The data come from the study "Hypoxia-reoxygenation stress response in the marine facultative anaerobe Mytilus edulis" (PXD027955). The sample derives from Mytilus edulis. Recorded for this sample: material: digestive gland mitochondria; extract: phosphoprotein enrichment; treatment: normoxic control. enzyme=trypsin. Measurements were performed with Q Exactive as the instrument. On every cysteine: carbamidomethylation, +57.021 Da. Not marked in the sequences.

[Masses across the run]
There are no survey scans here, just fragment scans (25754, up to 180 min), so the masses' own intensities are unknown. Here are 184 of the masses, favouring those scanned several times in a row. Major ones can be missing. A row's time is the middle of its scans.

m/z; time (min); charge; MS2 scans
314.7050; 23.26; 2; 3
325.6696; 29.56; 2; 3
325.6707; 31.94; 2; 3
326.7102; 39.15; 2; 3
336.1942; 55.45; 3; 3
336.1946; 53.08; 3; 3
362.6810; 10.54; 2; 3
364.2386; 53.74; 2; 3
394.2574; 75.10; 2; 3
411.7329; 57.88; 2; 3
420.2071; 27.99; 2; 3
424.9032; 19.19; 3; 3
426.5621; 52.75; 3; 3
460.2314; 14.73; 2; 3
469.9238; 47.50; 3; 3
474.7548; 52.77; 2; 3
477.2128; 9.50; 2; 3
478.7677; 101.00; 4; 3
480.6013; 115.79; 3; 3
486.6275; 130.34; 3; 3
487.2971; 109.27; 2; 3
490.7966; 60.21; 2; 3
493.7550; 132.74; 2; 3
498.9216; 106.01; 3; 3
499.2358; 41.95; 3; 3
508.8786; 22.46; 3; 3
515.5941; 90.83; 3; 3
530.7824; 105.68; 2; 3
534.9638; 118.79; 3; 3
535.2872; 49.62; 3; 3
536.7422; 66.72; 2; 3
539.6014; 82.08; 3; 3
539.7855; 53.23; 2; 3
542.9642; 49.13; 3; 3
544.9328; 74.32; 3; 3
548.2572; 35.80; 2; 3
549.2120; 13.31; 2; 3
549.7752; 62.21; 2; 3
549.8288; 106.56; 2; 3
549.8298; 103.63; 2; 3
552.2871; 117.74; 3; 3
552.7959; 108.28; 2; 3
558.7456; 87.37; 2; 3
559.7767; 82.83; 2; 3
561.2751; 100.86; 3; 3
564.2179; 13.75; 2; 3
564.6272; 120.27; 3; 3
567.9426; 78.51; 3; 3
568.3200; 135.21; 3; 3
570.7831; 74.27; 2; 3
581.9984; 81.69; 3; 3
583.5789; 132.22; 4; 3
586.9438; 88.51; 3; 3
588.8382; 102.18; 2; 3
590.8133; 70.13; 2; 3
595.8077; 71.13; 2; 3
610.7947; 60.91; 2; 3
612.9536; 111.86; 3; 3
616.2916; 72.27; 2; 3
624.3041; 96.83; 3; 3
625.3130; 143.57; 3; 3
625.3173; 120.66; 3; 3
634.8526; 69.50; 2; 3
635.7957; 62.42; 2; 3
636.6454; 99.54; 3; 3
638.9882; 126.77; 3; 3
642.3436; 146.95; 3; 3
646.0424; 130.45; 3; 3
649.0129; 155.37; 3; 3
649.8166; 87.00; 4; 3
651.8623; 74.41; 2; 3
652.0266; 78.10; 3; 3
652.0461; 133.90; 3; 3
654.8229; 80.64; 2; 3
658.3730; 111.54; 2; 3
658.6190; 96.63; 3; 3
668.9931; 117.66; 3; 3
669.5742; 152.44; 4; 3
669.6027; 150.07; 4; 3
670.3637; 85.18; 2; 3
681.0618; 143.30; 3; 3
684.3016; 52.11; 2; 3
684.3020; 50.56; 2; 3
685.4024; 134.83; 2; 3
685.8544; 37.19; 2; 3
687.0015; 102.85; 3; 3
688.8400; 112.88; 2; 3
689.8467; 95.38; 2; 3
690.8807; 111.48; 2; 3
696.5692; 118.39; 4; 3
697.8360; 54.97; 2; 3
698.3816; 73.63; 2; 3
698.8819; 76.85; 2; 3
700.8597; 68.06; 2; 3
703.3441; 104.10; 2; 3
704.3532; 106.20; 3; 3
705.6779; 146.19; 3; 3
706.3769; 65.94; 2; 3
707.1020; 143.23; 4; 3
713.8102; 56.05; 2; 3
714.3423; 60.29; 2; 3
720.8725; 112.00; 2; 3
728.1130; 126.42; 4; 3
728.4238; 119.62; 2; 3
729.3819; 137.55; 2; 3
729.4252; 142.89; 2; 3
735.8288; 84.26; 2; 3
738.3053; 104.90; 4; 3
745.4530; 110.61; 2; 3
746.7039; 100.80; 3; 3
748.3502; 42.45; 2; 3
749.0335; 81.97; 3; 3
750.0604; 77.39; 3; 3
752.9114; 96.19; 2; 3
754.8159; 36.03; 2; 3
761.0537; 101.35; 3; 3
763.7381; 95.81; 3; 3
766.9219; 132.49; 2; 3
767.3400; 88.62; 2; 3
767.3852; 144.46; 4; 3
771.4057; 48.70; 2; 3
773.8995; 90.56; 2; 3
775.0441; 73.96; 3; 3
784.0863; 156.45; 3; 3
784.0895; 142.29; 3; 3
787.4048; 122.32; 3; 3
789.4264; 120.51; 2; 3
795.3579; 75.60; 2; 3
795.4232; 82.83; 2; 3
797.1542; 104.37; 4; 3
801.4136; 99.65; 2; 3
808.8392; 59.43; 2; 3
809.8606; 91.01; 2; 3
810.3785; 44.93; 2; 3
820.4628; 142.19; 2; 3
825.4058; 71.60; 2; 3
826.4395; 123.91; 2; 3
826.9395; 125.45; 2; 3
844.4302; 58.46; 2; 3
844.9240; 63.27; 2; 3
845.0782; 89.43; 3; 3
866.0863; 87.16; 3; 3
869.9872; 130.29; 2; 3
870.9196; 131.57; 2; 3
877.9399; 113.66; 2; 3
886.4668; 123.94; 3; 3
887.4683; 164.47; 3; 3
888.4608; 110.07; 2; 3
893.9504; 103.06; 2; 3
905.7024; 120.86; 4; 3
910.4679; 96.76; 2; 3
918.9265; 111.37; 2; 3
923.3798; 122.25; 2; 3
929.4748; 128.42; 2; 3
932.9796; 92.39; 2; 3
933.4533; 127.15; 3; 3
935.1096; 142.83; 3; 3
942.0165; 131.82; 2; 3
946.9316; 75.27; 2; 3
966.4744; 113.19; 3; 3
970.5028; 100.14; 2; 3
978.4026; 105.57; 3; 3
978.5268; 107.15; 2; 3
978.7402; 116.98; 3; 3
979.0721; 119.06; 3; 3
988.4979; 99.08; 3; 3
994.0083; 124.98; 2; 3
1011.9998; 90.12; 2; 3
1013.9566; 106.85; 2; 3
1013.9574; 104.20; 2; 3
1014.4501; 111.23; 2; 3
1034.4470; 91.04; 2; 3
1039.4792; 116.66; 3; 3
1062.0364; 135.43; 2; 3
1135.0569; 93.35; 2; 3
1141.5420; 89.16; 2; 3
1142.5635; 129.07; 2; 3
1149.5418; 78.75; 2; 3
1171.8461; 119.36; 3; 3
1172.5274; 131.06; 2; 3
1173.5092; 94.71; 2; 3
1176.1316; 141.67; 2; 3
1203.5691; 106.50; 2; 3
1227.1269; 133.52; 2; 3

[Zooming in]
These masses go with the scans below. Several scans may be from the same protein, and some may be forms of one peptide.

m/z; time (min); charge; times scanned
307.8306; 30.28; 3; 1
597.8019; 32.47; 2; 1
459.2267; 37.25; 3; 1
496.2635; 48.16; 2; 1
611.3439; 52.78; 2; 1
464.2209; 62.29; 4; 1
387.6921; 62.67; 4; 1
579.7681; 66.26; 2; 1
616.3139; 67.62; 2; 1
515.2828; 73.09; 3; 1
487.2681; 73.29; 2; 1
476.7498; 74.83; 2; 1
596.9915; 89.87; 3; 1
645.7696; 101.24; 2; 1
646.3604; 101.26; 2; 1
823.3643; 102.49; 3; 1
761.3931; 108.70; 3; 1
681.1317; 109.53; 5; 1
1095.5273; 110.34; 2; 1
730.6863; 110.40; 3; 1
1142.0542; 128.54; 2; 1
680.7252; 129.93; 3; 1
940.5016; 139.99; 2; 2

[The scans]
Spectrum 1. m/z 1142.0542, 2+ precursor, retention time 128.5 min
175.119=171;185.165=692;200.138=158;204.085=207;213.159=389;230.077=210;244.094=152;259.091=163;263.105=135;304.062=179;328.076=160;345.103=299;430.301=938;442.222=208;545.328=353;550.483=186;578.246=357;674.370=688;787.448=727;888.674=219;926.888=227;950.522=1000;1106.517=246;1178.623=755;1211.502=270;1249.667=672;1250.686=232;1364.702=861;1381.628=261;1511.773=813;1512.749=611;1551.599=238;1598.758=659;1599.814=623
Candidates, best first:
1. IVNDDQSFDADIYIEDGIIK, probability 0.99
Source protein: dihydropyrimidinase (MEDL_51072, A0A8S3UCQ4)
Peak identities:
y8: 950.522
y4: 430.301
y12: 1364.702
y13: 1511.773
y10: 1178.623
y7: 787.448
a2: 185.165
y6: 674.370
y11: 1249.667
b2: 213.159
y5: 545.328
internal NDD: 345.103
internal ND: 230.077
b4: 442.222
internal DQ: 244.094

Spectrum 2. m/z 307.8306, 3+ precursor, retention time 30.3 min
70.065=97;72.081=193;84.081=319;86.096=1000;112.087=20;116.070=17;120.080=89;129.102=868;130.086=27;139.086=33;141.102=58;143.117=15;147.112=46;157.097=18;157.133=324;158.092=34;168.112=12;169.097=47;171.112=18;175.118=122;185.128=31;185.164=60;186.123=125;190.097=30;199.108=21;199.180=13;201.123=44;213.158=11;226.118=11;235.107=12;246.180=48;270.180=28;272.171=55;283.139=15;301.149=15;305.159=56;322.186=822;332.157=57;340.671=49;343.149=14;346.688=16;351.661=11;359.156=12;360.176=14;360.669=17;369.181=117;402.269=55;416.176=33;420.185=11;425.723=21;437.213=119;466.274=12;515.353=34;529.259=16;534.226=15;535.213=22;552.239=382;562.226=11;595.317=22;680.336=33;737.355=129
Candidates, best first:
1. ALGKDDFR, probability 0.99
Source protein: dihydropyrimidinase (MEDL_51072, A0A8S3UCQ4)
Peak identities:
immonium L/I: 86.096
y2: 322.186
y4: 552.239
a2: 157.133
immonium K-NH3: 84.081
y6: 737.355
internal GK: 186.123
y1: 175.118
y3: 437.213
y6++: 369.181
immonium F: 120.080
y5-NH3++: 332.157
y2-NH3: 305.159
y5++: 340.671
y1-NH3: 158.092
y5: 680.336
internal GKDD: 416.176
b2: 185.128
y4-NH3: 535.213
y7++: 425.723
immonium R-NH3: 112.087
internal LG: 171.112
y6-NH3++: 360.669
y4-H2O: 534.226
internal LG-CO: 143.117
internal GKD: 301.149
y6-H2O++: 360.176
internal KDD: 359.156
y3-NH3: 420.185

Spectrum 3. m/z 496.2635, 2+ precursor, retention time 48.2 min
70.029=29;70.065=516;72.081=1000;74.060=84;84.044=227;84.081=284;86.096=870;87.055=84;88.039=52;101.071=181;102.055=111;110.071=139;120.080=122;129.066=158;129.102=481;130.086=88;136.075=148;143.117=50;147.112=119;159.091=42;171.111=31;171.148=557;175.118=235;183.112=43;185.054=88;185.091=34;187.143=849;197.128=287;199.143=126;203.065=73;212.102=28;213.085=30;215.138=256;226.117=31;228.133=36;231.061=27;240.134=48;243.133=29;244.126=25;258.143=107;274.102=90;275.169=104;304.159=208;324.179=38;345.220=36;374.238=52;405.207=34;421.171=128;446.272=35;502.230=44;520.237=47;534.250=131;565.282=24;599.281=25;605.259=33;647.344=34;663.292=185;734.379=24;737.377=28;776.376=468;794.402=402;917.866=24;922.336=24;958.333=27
Candidates, best first:
1. TILEETER selected as M+1, probability 0.99
Source protein: FCHSD (MEDL_9048, A0A8S3QEC7)
Peak identities:
immonium L/I: 86.096
a2: 187.143
y6: 776.376
b2-H2O: 197.128
b2: 215.138
y1: 175.118
immonium E-H2O: 84.044
y2: 304.159
y5: 663.292
y4: 534.250
immonium E: 102.055
a1: 74.060
y3: 405.207

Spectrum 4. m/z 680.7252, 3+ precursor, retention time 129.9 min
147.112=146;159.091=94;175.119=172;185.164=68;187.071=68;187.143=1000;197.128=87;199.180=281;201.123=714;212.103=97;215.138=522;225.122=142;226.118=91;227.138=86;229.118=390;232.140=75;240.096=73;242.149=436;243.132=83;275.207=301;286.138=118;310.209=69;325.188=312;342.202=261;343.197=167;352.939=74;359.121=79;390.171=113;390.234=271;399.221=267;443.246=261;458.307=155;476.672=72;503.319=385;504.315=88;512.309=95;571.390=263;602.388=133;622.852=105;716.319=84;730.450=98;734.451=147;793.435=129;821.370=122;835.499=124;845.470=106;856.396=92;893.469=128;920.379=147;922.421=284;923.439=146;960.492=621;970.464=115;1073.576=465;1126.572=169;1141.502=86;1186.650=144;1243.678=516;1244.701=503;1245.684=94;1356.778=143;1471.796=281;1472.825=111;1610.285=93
Candidates, best first:
1. LQTIIDLGLLDDQVIDKK, probability 0.99
Source protein: AASS (MEDL_1587, A0A8S3PRE3)
Peak identities:
y8: 960.492
y11: 1243.678
y9: 1073.576
b2: 242.149
y4: 503.319
b3-H2O: 325.188
y2: 275.207
y13: 1471.796
y3: 390.234
internal IDLG: 399.221
internal IID: 342.202
internal TIID: 443.246
b3: 343.197
y1: 147.112
y10: 1186.650
y12: 1356.778
b2-NH3: 225.122
y5: 602.388
internal DLG: 286.138
y7: 845.470
y6: 730.450
internal DDQ: 359.121

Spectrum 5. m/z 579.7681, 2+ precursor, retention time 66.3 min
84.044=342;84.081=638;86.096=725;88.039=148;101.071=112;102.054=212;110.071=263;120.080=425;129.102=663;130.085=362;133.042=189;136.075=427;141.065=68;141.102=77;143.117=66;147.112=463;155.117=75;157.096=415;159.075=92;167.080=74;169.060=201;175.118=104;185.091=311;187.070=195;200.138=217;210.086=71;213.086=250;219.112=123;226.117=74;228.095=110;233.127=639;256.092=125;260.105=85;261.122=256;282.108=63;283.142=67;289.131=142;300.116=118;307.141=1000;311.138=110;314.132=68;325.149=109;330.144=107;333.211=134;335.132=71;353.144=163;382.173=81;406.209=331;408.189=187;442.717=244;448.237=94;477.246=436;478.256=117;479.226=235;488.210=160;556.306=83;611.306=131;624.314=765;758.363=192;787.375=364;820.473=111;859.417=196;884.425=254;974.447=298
Candidates, best first:
1. SPDTFYDSVK, probability 0.99
Source protein: AASS (MEDL_1587, A0A8S3PRE3)
Peak identities:
y1-H2O: 129.102
immonium K-NH3: 84.081
y1: 147.112
immonium Y: 136.075
immonium F: 120.080
a2: 157.096
y1-NH3: 130.085
b2: 185.091
y8: 974.447
y7: 859.417
y6: 758.363
immonium D: 88.039
y3: 333.211
y5: 611.306
b3: 300.116
y4: 448.237
b2-H2O: 167.080
internal PDT: 314.132
b3-H2O: 282.108
Further peaks fit a co-eluting peptide: EGSPYFAVCK [z=2] - b2 187.070, y2 307.141, y3 406.209, y4 477.246, y5 624.314, y6 787.375, y7 884.425

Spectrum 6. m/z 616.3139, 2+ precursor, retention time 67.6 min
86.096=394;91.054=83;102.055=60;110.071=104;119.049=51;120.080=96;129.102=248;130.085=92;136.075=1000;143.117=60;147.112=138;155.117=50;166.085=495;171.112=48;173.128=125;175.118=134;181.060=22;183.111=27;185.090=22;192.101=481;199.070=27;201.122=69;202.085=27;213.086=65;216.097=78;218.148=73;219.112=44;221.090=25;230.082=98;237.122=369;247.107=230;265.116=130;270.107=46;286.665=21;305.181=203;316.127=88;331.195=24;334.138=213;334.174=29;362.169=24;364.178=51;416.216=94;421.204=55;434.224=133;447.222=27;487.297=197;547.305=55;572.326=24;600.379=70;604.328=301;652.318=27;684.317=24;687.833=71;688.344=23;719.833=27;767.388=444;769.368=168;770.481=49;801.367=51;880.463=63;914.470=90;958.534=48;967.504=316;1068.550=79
Candidates, best first:
1. YTSLYGIESAK, probability 0.99
Source protein: AASS (MEDL_1587, A0A8S3PRE3)
Peak identities:
immonium Y: 136.075
y7: 767.388
immonium L/I: 86.096
a2: 237.122
y9: 967.504
y6: 604.328
y1-H2O: 129.102
b2-H2O: 247.107
b3-H2O: 334.138
y3: 305.181
y1: 147.112
y4: 434.224
b2: 265.116
y4-H2O: 416.216
y1-NH3: 130.085
y10: 1068.550
y2: 218.148
y2-NH3: 201.122
immonium E: 102.055
internal GI-CO: 143.117
internal SLYG: 421.204
y5: 547.305
internal GI: 171.112
internal LYG: 334.174
b4-H2O: 447.222
internal YG: 221.090

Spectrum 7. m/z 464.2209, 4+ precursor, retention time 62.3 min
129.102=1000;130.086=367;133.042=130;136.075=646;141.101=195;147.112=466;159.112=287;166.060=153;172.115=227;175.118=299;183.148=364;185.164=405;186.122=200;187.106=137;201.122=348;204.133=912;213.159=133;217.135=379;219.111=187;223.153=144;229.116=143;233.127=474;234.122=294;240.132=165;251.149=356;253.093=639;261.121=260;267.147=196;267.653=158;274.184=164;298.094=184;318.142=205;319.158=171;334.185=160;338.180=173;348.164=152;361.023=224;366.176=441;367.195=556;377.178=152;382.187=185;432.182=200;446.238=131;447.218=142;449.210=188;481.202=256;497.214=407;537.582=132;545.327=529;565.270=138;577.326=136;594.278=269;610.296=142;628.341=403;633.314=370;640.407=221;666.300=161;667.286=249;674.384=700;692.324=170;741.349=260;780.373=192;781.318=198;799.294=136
Candidates, best first:
1. MIHDLDGTCHPIPYGK, probability 0.99
Source protein: KMO (MEDL_57438, A0A8S3UJH0)
Peak identities:
y1-H2O: 129.102
y2: 204.133
y6: 674.384
immonium Y: 136.075
y3: 367.195
y1: 147.112
internal IHD: 366.176
b4: 497.214
a2: 217.135
y1-NH3: 130.086
internal HDLD: 481.202
internal PYG: 318.142
y2-H2O: 186.122
b3: 382.187
y4-NH3: 447.218
b5: 610.296
y10++: 565.270
y2-NH3: 187.106
y5: 577.326
y4-H2O: 446.238
immonium C(cam): 133.042

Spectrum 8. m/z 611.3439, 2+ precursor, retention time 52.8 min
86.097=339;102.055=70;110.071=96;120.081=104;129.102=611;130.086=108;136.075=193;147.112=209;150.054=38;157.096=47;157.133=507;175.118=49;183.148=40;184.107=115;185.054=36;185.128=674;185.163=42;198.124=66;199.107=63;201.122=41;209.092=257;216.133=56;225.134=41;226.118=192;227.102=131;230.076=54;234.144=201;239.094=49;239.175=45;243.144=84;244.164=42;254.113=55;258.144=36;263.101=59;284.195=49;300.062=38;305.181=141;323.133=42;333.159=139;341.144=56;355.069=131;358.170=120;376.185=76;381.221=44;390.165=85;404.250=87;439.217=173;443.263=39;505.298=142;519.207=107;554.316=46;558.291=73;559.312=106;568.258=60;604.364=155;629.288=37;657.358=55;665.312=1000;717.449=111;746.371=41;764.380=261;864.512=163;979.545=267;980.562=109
Candidates, best first:
1. NKDFIVTVASK, probability 0.99
Source protein: AASS (MEDL_1587, A0A8S3PRE3)
Peak identities:
y1-H2O: 129.102
immonium L/I: 86.097
y9: 979.545
y1: 147.112
y2: 234.144
b2-NH3: 226.118
y8: 864.512
y6: 604.364
y5: 505.298
y3: 305.181
b3: 358.170
y7: 717.449
y1-NH3: 130.086
immonium F: 120.081
y4: 404.250
b2: 243.144
internal DFI: 376.185
y2-H2O: 216.133
b3-NH3: 341.144
y10++: 554.316
b2-H2O: 225.134
internal VAS: 258.144

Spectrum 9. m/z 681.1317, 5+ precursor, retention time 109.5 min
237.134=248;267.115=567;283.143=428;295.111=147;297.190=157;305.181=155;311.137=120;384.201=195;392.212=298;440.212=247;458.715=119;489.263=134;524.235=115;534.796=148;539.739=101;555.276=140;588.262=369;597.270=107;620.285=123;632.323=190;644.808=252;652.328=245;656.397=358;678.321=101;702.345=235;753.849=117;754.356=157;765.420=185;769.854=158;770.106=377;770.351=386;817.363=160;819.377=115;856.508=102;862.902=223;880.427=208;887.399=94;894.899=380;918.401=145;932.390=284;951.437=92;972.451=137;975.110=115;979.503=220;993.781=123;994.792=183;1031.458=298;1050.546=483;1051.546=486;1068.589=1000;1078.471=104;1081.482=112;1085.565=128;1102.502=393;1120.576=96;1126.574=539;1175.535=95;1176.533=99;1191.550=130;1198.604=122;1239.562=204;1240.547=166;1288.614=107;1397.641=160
Candidates, best first:
1. LVIPGGIDTHTHMQLPFM(ox)GTHAVDDFYSGTK, probability 0.90
Source protein: dihydropyrimidinase (MEDL_51072, A0A8S3UCQ4)
Peak identities:
y10: 1102.502
y16++: 894.899
y9: 1031.458
y4: 392.212
y8: 932.390
internal PGGID: 440.212
y6: 702.345
y16-CH4SO++: 862.902
y11: 1239.562
y7: 817.363
y13: 1397.641
y3: 305.181
y5: 555.276
y27+++: 993.781
y11++: 620.285
y17++: 951.437

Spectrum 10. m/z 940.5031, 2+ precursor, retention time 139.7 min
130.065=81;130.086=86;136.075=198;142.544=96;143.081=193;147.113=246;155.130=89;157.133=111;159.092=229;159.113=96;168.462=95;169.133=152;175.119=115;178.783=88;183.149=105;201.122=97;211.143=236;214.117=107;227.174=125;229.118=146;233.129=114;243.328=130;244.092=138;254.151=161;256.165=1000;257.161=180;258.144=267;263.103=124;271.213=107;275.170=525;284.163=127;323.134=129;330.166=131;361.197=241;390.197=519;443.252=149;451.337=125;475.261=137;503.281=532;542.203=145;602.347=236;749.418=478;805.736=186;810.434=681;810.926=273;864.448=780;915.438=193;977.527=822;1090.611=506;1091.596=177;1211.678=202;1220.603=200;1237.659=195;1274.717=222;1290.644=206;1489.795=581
Candidates, best first:
1. AALAGGTTM(ox)IIDFVLDQK, probability 0.90
Source protein: dihydropyrimidinase (MEDL_51072, A0A8S3UCQ4)
Peak identities:
b3: 256.165
y8: 977.527
y7: 864.448
y14-CH4SO: 1489.795
y4: 503.281
y2: 275.170
y3: 390.197
y9: 1090.611
y6: 749.418
y2-NH3: 258.144
y1: 147.113
y5: 602.347
b2: 143.081
y2-H2O: 257.161
internal ID: 229.118
internal DQ: 244.092
internal TM(ox)II: 475.261
internal II: 227.174
internal DF: 263.103
internal ID-CO: 201.122
y1-NH3: 130.086

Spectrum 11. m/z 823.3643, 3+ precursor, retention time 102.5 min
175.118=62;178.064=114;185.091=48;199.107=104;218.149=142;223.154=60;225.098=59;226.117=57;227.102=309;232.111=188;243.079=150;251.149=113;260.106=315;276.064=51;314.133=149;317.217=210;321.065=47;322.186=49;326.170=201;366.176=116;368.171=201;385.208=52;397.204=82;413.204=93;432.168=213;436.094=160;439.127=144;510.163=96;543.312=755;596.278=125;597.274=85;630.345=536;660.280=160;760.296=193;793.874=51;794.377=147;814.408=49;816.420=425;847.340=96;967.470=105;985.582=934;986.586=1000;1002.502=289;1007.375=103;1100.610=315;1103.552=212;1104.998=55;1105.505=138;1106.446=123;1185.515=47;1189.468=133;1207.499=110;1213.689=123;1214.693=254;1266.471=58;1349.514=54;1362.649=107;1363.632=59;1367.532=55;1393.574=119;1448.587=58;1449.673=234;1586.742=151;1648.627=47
Candidates, best first:
1. VCCDYALHSCVTWWSPEVAK, probability 0.99
Source protein: a variant or close relative of dihydropyrimidinase (MEDL_51072, A0A8S3UCQ4)
Peak identities:
y5: 543.312
y6: 630.345
y7: 816.420
b2: 260.106
y8: 1002.502
y12: 1449.673
y9: 1103.552
y3: 317.217
internal PEV: 326.170
a2: 232.111
internal CCD: 436.094
y13: 1586.742
internal SPE: 314.133
internal CDY: 439.127
y2: 218.149
y18++ isotope: 1105.505
b9: 1106.446
y11: 1362.649
y16++: 967.470
internal CDYA: 510.163
internal SPEV: 413.204
b12-H2O: 1448.587
b10: 1266.471
y18++: 1104.998
y13++: 793.874
internal ALH: 322.186

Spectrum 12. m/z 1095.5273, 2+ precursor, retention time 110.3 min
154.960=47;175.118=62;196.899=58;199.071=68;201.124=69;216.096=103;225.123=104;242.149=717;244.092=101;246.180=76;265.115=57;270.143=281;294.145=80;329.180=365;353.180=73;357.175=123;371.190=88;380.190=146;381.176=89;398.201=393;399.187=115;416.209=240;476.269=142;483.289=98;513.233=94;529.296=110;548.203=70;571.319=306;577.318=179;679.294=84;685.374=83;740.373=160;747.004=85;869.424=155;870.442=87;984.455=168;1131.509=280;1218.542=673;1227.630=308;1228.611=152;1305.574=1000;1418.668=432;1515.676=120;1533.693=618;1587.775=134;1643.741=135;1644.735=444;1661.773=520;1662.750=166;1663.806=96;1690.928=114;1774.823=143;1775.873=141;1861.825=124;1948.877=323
Candidates, best first:
1. LQSSIQDLSSFDEYTTEVK, probability 0.99
Source protein: V-type proton ATPase subunit H (MEDL_20398, A0A8S3RBV9)
Peak identities:
y11: 1305.574
b2: 242.149
y10: 1218.542
y13: 1533.693
y14: 1661.773
y14-NH3: 1644.735
y12: 1418.668
b4-H2O: 398.201
b3: 329.180
y17: 1948.877
y9: 1131.509
b4: 416.209
y5: 577.318
y8: 984.455
y6: 740.373
y7: 869.424
y15: 1774.823
y4: 476.269
y14-H2O: 1643.741
y16: 1861.825
internal IQD: 357.175
y13-H2O: 1515.676
b4-NH3: 399.187
b5: 529.296
b2-NH3: 225.123
internal QS: 216.096
internal QD: 244.092
y2: 246.180
internal SI: 201.124
internal YT: 265.115

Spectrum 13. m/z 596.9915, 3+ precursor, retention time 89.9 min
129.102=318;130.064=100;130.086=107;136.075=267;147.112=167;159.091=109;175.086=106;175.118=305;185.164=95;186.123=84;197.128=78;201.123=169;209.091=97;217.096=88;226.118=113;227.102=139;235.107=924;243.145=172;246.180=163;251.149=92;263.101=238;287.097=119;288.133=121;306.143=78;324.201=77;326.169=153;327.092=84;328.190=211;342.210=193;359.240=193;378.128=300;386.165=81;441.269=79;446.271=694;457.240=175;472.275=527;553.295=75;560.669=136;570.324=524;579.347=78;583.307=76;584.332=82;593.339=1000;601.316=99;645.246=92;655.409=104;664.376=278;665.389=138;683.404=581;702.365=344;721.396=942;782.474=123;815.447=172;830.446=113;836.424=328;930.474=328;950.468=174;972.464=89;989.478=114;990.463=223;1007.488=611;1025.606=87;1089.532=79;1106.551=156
Candidates, best first:
1. NKVDLIVGNDGAFSAIR, probability 0.99
Source protein: KMO (MEDL_57438, A0A8S3UJH0)
Peak identities:
y5: 593.339
y7: 721.396
internal FS: 235.107
y4: 446.271
y10: 1007.488
b6: 683.404
b5: 570.324
y8: 836.424
y1: 175.118
y6: 664.376
y10-NH3: 990.463
b3: 342.210
y3: 359.240
b4: 457.240
y9: 950.468
b2: 243.145
y11: 1106.551
b7: 782.474
internal AFS-H2O: 288.133
internal GND: 287.097
y10-H2O: 989.478
b2-NH3: 226.118
a6: 655.409
y12-H2O++: 601.316
internal FS-H2O: 217.096
internal VGND: 386.165
y11-NH3: 1089.532
internal VDLI: 441.269
internal AFS: 306.143
b3-H2O: 324.201
b5-NH3: 553.295

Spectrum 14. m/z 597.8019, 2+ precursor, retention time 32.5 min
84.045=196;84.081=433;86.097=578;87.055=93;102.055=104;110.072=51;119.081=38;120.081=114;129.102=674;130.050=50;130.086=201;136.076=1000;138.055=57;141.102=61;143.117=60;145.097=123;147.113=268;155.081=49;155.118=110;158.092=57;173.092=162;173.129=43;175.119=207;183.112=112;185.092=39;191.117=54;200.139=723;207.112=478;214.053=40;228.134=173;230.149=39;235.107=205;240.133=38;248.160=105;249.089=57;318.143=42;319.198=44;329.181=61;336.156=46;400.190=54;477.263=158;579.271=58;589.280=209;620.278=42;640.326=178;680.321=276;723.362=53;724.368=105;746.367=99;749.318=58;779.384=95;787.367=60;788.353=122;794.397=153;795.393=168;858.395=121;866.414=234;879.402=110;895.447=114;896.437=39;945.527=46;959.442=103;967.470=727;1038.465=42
Candidates, best first:
1. NITSVTTSSER, probability 0.90
Source protein: CABIT domain-containing protein (MEDL_52407, A0A8S3U3I3)
Peak identities:
y9: 967.470
a2: 200.139
immonium L/I: 86.097
y6: 680.321
y8: 866.414
precursor-NH3++: 589.280
y1: 175.119
immonium E-H2O: 84.045
b2: 228.134
immonium E: 102.055
y7: 779.384
a1: 87.055
b3: 329.181
y5: 579.271
y1-NH3: 158.092

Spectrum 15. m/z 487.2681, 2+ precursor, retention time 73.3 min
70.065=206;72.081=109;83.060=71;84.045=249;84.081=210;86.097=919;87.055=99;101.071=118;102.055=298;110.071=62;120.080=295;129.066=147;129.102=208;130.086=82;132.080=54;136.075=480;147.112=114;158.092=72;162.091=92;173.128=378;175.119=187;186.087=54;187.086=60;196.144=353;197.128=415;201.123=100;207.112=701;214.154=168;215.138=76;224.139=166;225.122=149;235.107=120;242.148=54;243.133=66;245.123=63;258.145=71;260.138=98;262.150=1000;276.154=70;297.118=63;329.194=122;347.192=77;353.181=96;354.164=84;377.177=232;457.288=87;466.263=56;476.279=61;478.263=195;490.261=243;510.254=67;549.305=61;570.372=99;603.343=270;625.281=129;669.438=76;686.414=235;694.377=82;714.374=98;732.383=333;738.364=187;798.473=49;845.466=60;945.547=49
Candidates, best first:
1. QLELLDSR, probability 0.99
Source protein: V-type proton ATPase subunit H (MEDL_20398, A0A8S3RBV9)
Peak identities:
y2: 262.150
immonium L/I: 86.097
y6: 732.383
immonium E: 102.055
y5: 603.343
immonium E-H2O: 84.045
y4: 490.261
y3: 377.177
precursor-H2O++: 478.263
y1: 175.119
a2: 214.154
b2-H2O: 224.139
b2-NH3: 225.122
a1: 101.071
y6-H2O: 714.374
b3-H2O: 353.181
b3-NH3: 354.164
b6-H2O: 694.377
internal LE-CO: 215.138
y1-NH3: 158.092
internal LE: 243.133
y2-NH3: 245.123
y7: 845.466
b4-H2O: 466.263
b2: 242.148

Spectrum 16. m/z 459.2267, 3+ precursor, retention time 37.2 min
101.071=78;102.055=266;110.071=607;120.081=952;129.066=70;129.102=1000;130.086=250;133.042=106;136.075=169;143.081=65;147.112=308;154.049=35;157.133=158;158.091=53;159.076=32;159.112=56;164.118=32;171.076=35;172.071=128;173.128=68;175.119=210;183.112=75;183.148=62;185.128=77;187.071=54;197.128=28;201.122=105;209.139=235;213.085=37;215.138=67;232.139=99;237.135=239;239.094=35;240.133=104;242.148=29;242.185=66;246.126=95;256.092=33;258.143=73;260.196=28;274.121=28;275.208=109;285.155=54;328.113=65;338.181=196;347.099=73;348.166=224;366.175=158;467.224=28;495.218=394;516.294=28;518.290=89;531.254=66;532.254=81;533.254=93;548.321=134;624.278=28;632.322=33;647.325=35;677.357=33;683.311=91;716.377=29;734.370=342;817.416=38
Candidates, best first:
1. HVEEFGECLKK, probability 0.99
Source protein: Phospholipid-transporting ATPase (MEDL_10727, A0A8S3QKG6)
Peak identities:
y1-H2O: 129.102
immonium F: 120.081
immonium H: 110.071
b4: 495.218
y1: 147.112
immonium E: 102.055
y1-NH3: 130.086
b2: 237.135
a2: 209.139
b3-H2O: 348.166
a3: 338.181
b3: 366.175
y4: 548.321
y2: 275.208
immonium C(cam): 133.042
internal CL-CO: 246.126
internal GEC: 347.099
internal ECLK: 531.254
internal LK: 242.185
internal GE: 187.071
y5: 677.357
internal GE-CO: 159.076
y6-H2O: 716.377
b5-H2O: 624.278
internal CL: 274.121
a4: 467.224

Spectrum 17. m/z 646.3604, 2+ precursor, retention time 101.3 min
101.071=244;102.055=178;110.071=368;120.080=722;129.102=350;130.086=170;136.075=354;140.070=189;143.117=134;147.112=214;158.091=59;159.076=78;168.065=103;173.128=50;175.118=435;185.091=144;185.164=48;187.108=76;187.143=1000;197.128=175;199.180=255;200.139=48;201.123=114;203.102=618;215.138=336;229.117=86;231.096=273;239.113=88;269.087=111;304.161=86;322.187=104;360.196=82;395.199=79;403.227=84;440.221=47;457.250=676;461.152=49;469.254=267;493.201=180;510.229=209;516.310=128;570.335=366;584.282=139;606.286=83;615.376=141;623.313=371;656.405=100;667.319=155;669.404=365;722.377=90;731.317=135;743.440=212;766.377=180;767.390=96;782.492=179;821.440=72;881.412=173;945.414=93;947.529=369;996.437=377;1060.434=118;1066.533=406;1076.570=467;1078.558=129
Candidates, best first:
1. (pyro)-QIGNNLVIPGGAR, probability 0.99
Source protein: dihydropyrimidinase (MEDL_51072, A0A8S3UCQ4)
Peak identities:
y5: 457.250
y1: 175.118
b6: 623.313
y6: 570.335
y7: 669.404
immonium Q: 101.071
b5: 510.229
b5-NH3: 493.201
y8: 782.492
a2: 197.128
b7: 722.377
b6-NH3: 606.286
y4: 360.196
y1-NH3: 158.091
y5-NH3: 440.221
Further peaks fit a co-eluting peptide: TEDDVM(ox)DFFR [z=2] - b2 231.096, y2 322.187, b4 461.152, y3 469.254, y4 584.282, y5 731.317, y7 945.414, y8 1060.434

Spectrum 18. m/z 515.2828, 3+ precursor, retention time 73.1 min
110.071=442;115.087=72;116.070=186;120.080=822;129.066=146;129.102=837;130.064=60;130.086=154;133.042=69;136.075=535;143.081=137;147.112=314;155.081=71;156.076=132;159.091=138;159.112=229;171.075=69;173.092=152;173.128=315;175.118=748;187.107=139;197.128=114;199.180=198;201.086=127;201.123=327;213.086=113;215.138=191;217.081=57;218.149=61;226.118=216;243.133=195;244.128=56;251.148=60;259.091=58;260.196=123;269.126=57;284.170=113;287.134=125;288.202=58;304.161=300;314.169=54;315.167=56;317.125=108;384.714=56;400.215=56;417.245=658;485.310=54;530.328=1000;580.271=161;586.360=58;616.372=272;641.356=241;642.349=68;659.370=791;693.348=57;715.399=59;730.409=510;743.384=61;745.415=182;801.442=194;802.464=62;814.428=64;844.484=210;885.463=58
Candidates, best first:
1. DKKLEEAAELIER, probability 0.98
Source protein: Phospholipid-transporting ATPase (MEDL_10727, A0A8S3QKG6)
Peak identities:
y4: 530.328
y5: 659.370
y1: 175.118
y3: 417.245
y6: 730.409
y2: 304.161
y5-H2O: 641.356
b2-H2O: 226.118
y7: 801.442
y2-NH3: 287.134
y5-NH3: 642.349
b7: 814.428
b6: 743.384
a6: 715.399
b8: 885.463
y3-NH3: 400.215
b2: 244.128
internal AEL: 314.169
b4: 485.310

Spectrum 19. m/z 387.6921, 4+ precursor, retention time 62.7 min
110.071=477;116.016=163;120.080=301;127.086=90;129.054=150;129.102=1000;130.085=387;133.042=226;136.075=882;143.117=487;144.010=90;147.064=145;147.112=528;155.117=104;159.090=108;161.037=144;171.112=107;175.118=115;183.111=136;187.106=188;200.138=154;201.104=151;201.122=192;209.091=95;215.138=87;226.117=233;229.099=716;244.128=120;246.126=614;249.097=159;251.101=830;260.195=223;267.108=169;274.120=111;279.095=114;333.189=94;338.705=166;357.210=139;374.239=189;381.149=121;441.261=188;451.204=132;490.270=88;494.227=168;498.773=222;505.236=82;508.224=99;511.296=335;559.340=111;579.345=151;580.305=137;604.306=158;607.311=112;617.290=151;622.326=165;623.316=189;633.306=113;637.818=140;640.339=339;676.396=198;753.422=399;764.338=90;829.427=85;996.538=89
Candidates, best first:
1. CLDYDKLEHNLK, probability 0.99
Source protein: Aconitate hydratase, mitochondrial (MEDL_32490, A0A8S3SJQ9)
Peak identities:
y1-H2O: 129.102
immonium Y: 136.075
internal DY-CO: 251.101
a2: 246.126
y1: 147.112
immonium H: 110.071
y6: 753.422
y1-NH3: 130.085
y5: 640.339
y4: 511.296
a1: 133.042
y2: 260.195
y8++: 498.773
y3: 374.239
y5-NH3: 623.316
y7++: 441.261
internal EH: 267.108
y5-H2O: 622.326
internal EH-H2O: 249.097
y10++: 637.818
y3-NH3: 357.210
y9++: 580.305
internal EHN: 381.149
internal DK: 244.128
internal DY: 279.095
b2: 274.120
y8: 996.538

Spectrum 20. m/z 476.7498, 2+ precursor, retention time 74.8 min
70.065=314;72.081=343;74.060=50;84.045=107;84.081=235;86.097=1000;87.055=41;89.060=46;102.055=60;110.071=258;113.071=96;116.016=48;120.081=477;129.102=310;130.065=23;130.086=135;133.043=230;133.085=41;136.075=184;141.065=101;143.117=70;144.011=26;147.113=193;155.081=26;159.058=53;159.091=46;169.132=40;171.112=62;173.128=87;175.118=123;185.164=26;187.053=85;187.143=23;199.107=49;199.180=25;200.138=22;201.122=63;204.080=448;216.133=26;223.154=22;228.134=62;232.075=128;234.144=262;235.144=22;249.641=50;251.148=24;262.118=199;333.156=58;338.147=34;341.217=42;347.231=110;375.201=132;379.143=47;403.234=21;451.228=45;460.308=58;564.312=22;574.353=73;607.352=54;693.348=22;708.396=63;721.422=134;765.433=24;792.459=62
Candidates, best first:
1. CAFNLLSK, probability 0.99
Source protein: EPS8 (MEDL_2286, A0A8S3PSI6)
Peak identities:
immonium L/I: 86.097
immonium F: 120.081
a2: 204.080
y1-H2O: 129.102
y2: 234.144
immonium K-NH3: 84.081
a1: 133.043
internal FN: 262.118
y1: 147.113
y1-NH3: 130.086
y6: 721.422
internal FNL: 375.201
b2: 232.075
y3: 347.231
internal LS-CO: 173.128
y5: 574.353
internal LS: 201.122
y7: 792.459
internal NL: 228.134
y4: 460.308
internal AFN: 333.156
b3: 379.143
internal NLL: 341.217
immonium N: 87.055
y2-H2O: 216.133
internal NL-CO: 200.138

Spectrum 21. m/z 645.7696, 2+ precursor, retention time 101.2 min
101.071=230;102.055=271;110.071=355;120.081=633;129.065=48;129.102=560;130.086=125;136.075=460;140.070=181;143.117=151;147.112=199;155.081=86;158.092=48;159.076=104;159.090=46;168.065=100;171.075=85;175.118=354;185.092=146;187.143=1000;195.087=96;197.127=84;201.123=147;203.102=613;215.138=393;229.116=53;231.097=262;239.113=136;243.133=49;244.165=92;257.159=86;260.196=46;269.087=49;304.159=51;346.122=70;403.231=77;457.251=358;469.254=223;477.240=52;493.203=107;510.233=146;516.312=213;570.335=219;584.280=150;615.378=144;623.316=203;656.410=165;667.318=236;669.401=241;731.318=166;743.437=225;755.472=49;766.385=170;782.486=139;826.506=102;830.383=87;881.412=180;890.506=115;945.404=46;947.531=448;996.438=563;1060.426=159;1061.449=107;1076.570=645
Candidates, best first:
1. TEDDVM(ox)DFFR, probability 0.99
Source protein: KMO (MEDL_57438, A0A8S3UJH0)
Peak identities:
immonium F: 120.081
a2: 203.102
y8-CH4SO: 996.438
y1: 175.118
immonium E: 102.055
b2: 231.097
y5-CH4SO: 667.318
y3: 469.254
y7-CH4SO: 881.412
y6-CH4SO: 766.385
y5: 731.318
y8: 1060.426
y4: 584.280
y6: 830.383
b3: 346.122
y1-NH3: 158.092
y7: 945.404

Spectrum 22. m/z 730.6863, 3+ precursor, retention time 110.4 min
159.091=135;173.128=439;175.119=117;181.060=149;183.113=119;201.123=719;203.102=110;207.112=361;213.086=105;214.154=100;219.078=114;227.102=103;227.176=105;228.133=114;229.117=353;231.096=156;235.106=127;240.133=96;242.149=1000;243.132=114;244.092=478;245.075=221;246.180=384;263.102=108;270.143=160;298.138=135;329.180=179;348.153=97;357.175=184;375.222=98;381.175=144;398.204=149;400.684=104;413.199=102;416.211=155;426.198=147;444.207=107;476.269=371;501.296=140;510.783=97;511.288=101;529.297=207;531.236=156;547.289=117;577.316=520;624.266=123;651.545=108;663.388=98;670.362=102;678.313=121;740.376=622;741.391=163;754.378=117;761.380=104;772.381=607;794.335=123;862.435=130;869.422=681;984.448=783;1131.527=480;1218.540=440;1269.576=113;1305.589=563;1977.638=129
Same neutral mass as scan 12, at another charge and at about the same time. The peaks in common include scan 12's y4, y5, y6, y7, y8, y9, y10 and y11.
Candidates, best first:
1. LQSSIQDLSSFDEYTTEVK, probability 0.99
Source protein: V-type proton ATPase subunit H (MEDL_20398, A0A8S3RBV9)
Peak identities:
b2: 242.149
y8: 984.448
internal SI: 201.123
y7: 869.422
y6: 740.376
b7: 772.381
y11: 1305.589
y5: 577.316
y9: 1131.527
internal QD: 244.092
y10: 1218.540
internal SI-CO: 173.128
y2: 246.180
y4: 476.269
internal SF-CO: 207.112
internal DL: 229.117
internal DE: 245.075
b5: 529.297
internal IQD: 357.175
b3: 329.180
internal TE: 231.096
b4: 416.211
b4-H2O: 398.204
internal SF: 235.106
internal SI-H2O: 183.113
b7-H2O: 754.378
internal TT: 203.102
internal FD: 263.102
internal SIQD: 444.207
internal TE-H2O: 213.086
b5-H2O: 511.288
a2: 214.154
y3: 375.222

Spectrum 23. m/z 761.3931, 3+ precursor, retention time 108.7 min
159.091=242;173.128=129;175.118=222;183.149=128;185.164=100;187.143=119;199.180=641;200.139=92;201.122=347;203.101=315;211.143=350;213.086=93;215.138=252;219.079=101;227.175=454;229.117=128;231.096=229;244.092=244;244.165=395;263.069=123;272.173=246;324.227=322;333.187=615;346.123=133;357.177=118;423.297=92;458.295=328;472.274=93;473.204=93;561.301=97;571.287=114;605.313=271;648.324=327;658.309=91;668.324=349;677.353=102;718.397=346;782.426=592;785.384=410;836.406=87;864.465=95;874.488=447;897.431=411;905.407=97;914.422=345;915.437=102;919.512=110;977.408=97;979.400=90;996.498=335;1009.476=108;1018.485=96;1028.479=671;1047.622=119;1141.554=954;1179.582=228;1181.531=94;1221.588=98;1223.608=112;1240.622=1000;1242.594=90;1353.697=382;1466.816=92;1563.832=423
Candidates, best first:
1. LLTEDM(ox)PLIVINEHSLDGTR, probability 0.99
Source protein: Phospholipid-transporting ATPase (MEDL_10727, A0A8S3QKG6)
Peak identities:
y11: 1240.622
y10: 1141.554
y9: 1028.479
a2: 199.180
y3: 333.187
y14++: 782.426
b2: 227.175
y14: 1563.832
y7: 785.384
y12: 1353.697
internal PL: 211.143
internal SL: 201.122
y8: 914.422
y6: 648.324
internal PLI: 324.227
internal TE-CO: 203.101
internal LT: 215.138
internal NE: 244.092
internal TE: 231.096
y1: 175.118
internal TED: 346.123
internal SL-CO: 173.128
internal PL-CO: 183.149
internal LD: 229.117
internal DM(ox): 263.069
internal LT-CO: 187.143
internal INE: 357.177
y10++: 571.287
y11-NH3: 1223.608
y12++: 677.353
y5: 561.301
internal DM(ox)PL: 473.204
internal TE-H2O: 213.086
y13: 1466.816
internal PLIV: 423.297

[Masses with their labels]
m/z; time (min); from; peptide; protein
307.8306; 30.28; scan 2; ALGKDDFR; dihydropyrimidinase (A0A8S3UCQ4)
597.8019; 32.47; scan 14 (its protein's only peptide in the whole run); NITSVTTSSER; CABIT domain-containing protein (A0A8S3U3I3) (rests on one peptide)
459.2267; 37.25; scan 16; HVEEFGECLKK; Phospholipid-transporting ATPase (A0A8S3QKG6)
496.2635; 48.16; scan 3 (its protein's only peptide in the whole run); TILEETER selected as M+1; FCHSD (A0A8S3QEC7) (rests on one peptide)
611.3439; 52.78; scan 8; NKDFIVTVASK; AASS (A0A8S3PRE3)
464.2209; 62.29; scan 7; MIHDLDGTCHPIPYGK; KMO (A0A8S3UJH0)
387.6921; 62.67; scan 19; CLDYDKLEHNLK; Aconitate hydratase, mitochondrial (A0A8S3SJQ9)
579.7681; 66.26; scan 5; SPDTFYDSVK; AASS (A0A8S3PRE3)
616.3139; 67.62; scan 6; YTSLYGIESAK; AASS (A0A8S3PRE3)
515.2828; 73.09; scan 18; DKKLEEAAELIER; Phospholipid-transporting ATPase (A0A8S3QKG6)
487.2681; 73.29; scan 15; QLELLDSR; V-type proton ATPase subunit H (A0A8S3RBV9)
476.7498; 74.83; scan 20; CAFNLLSK; EPS8 (A0A8S3PSI6)
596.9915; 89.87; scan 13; NKVDLIVGNDGAFSAIR; KMO (A0A8S3UJH0)
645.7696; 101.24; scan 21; TEDDVM(ox)DFFR; KMO (A0A8S3UJH0)
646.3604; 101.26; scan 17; (pyro)-QIGNNLVIPGGAR; dihydropyrimidinase (A0A8S3UCQ4)
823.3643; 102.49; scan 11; VCCDYALHSCVTWWSPEVAK; a variant or close relative of dihydropyrimidinase (A0A8S3UCQ4)
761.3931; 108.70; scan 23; LLTEDM(ox)PLIVINEHSLDGTR; Phospholipid-transporting ATPase (A0A8S3QKG6)
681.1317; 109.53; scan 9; LVIPGGIDTHTHMQLPFM(ox)GTHAVDDFYSGTK; dihydropyrimidinase (A0A8S3UCQ4)
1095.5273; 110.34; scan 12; LQSSIQDLSSFDEYTTEVK; V-type proton ATPase subunit H (A0A8S3RBV9)
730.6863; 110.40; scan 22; LQSSIQDLSSFDEYTTEVK; V-type proton ATPase subunit H (A0A8S3RBV9)
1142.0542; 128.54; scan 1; IVNDDQSFDADIYIEDGIIK; dihydropyrimidinase (A0A8S3UCQ4)
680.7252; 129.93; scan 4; LQTIIDLGLLDDQVIDKK; AASS (A0A8S3PRE3)
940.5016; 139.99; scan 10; AALAGGTTM(ox)IIDFVLDQK; dihydropyrimidinase (A0A8S3UCQ4)

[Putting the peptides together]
- Scans 1, 2, 9, 10, 11 and 17: 6 peptides of dihydropyrimidinase (MEDL_51072, A0A8S3UCQ4) or of its close relatives.
- Scans 4, 5, 6 and 8: 4 peptides of AASS (MEDL_1587, A0A8S3PRE3). These scans cover residues 513-523, 719-729, 782-791 and 805-822 of its 939 residues.
- Scans 7, 13 and 21: 3 peptides of KMO (MEDL_57438, A0A8S3UJH0). These scans cover residues 85-100, 145-161 and 237-246 of its 385 residues.
- Scans 12, 15 and 22: 2 peptides of V-type proton ATPase subunit H (MEDL_20398, A0A8S3RBV9). These scans cover residues 293-300 and 318-336 of its 464 residues.
- Scans 16, 18 and 23: 3 peptides of Phospholipid-transporting ATPase (MEDL_10727, A0A8S3QKG6). These scans cover residues 628-640, 692-711 and 717-727 of its 1163 residues.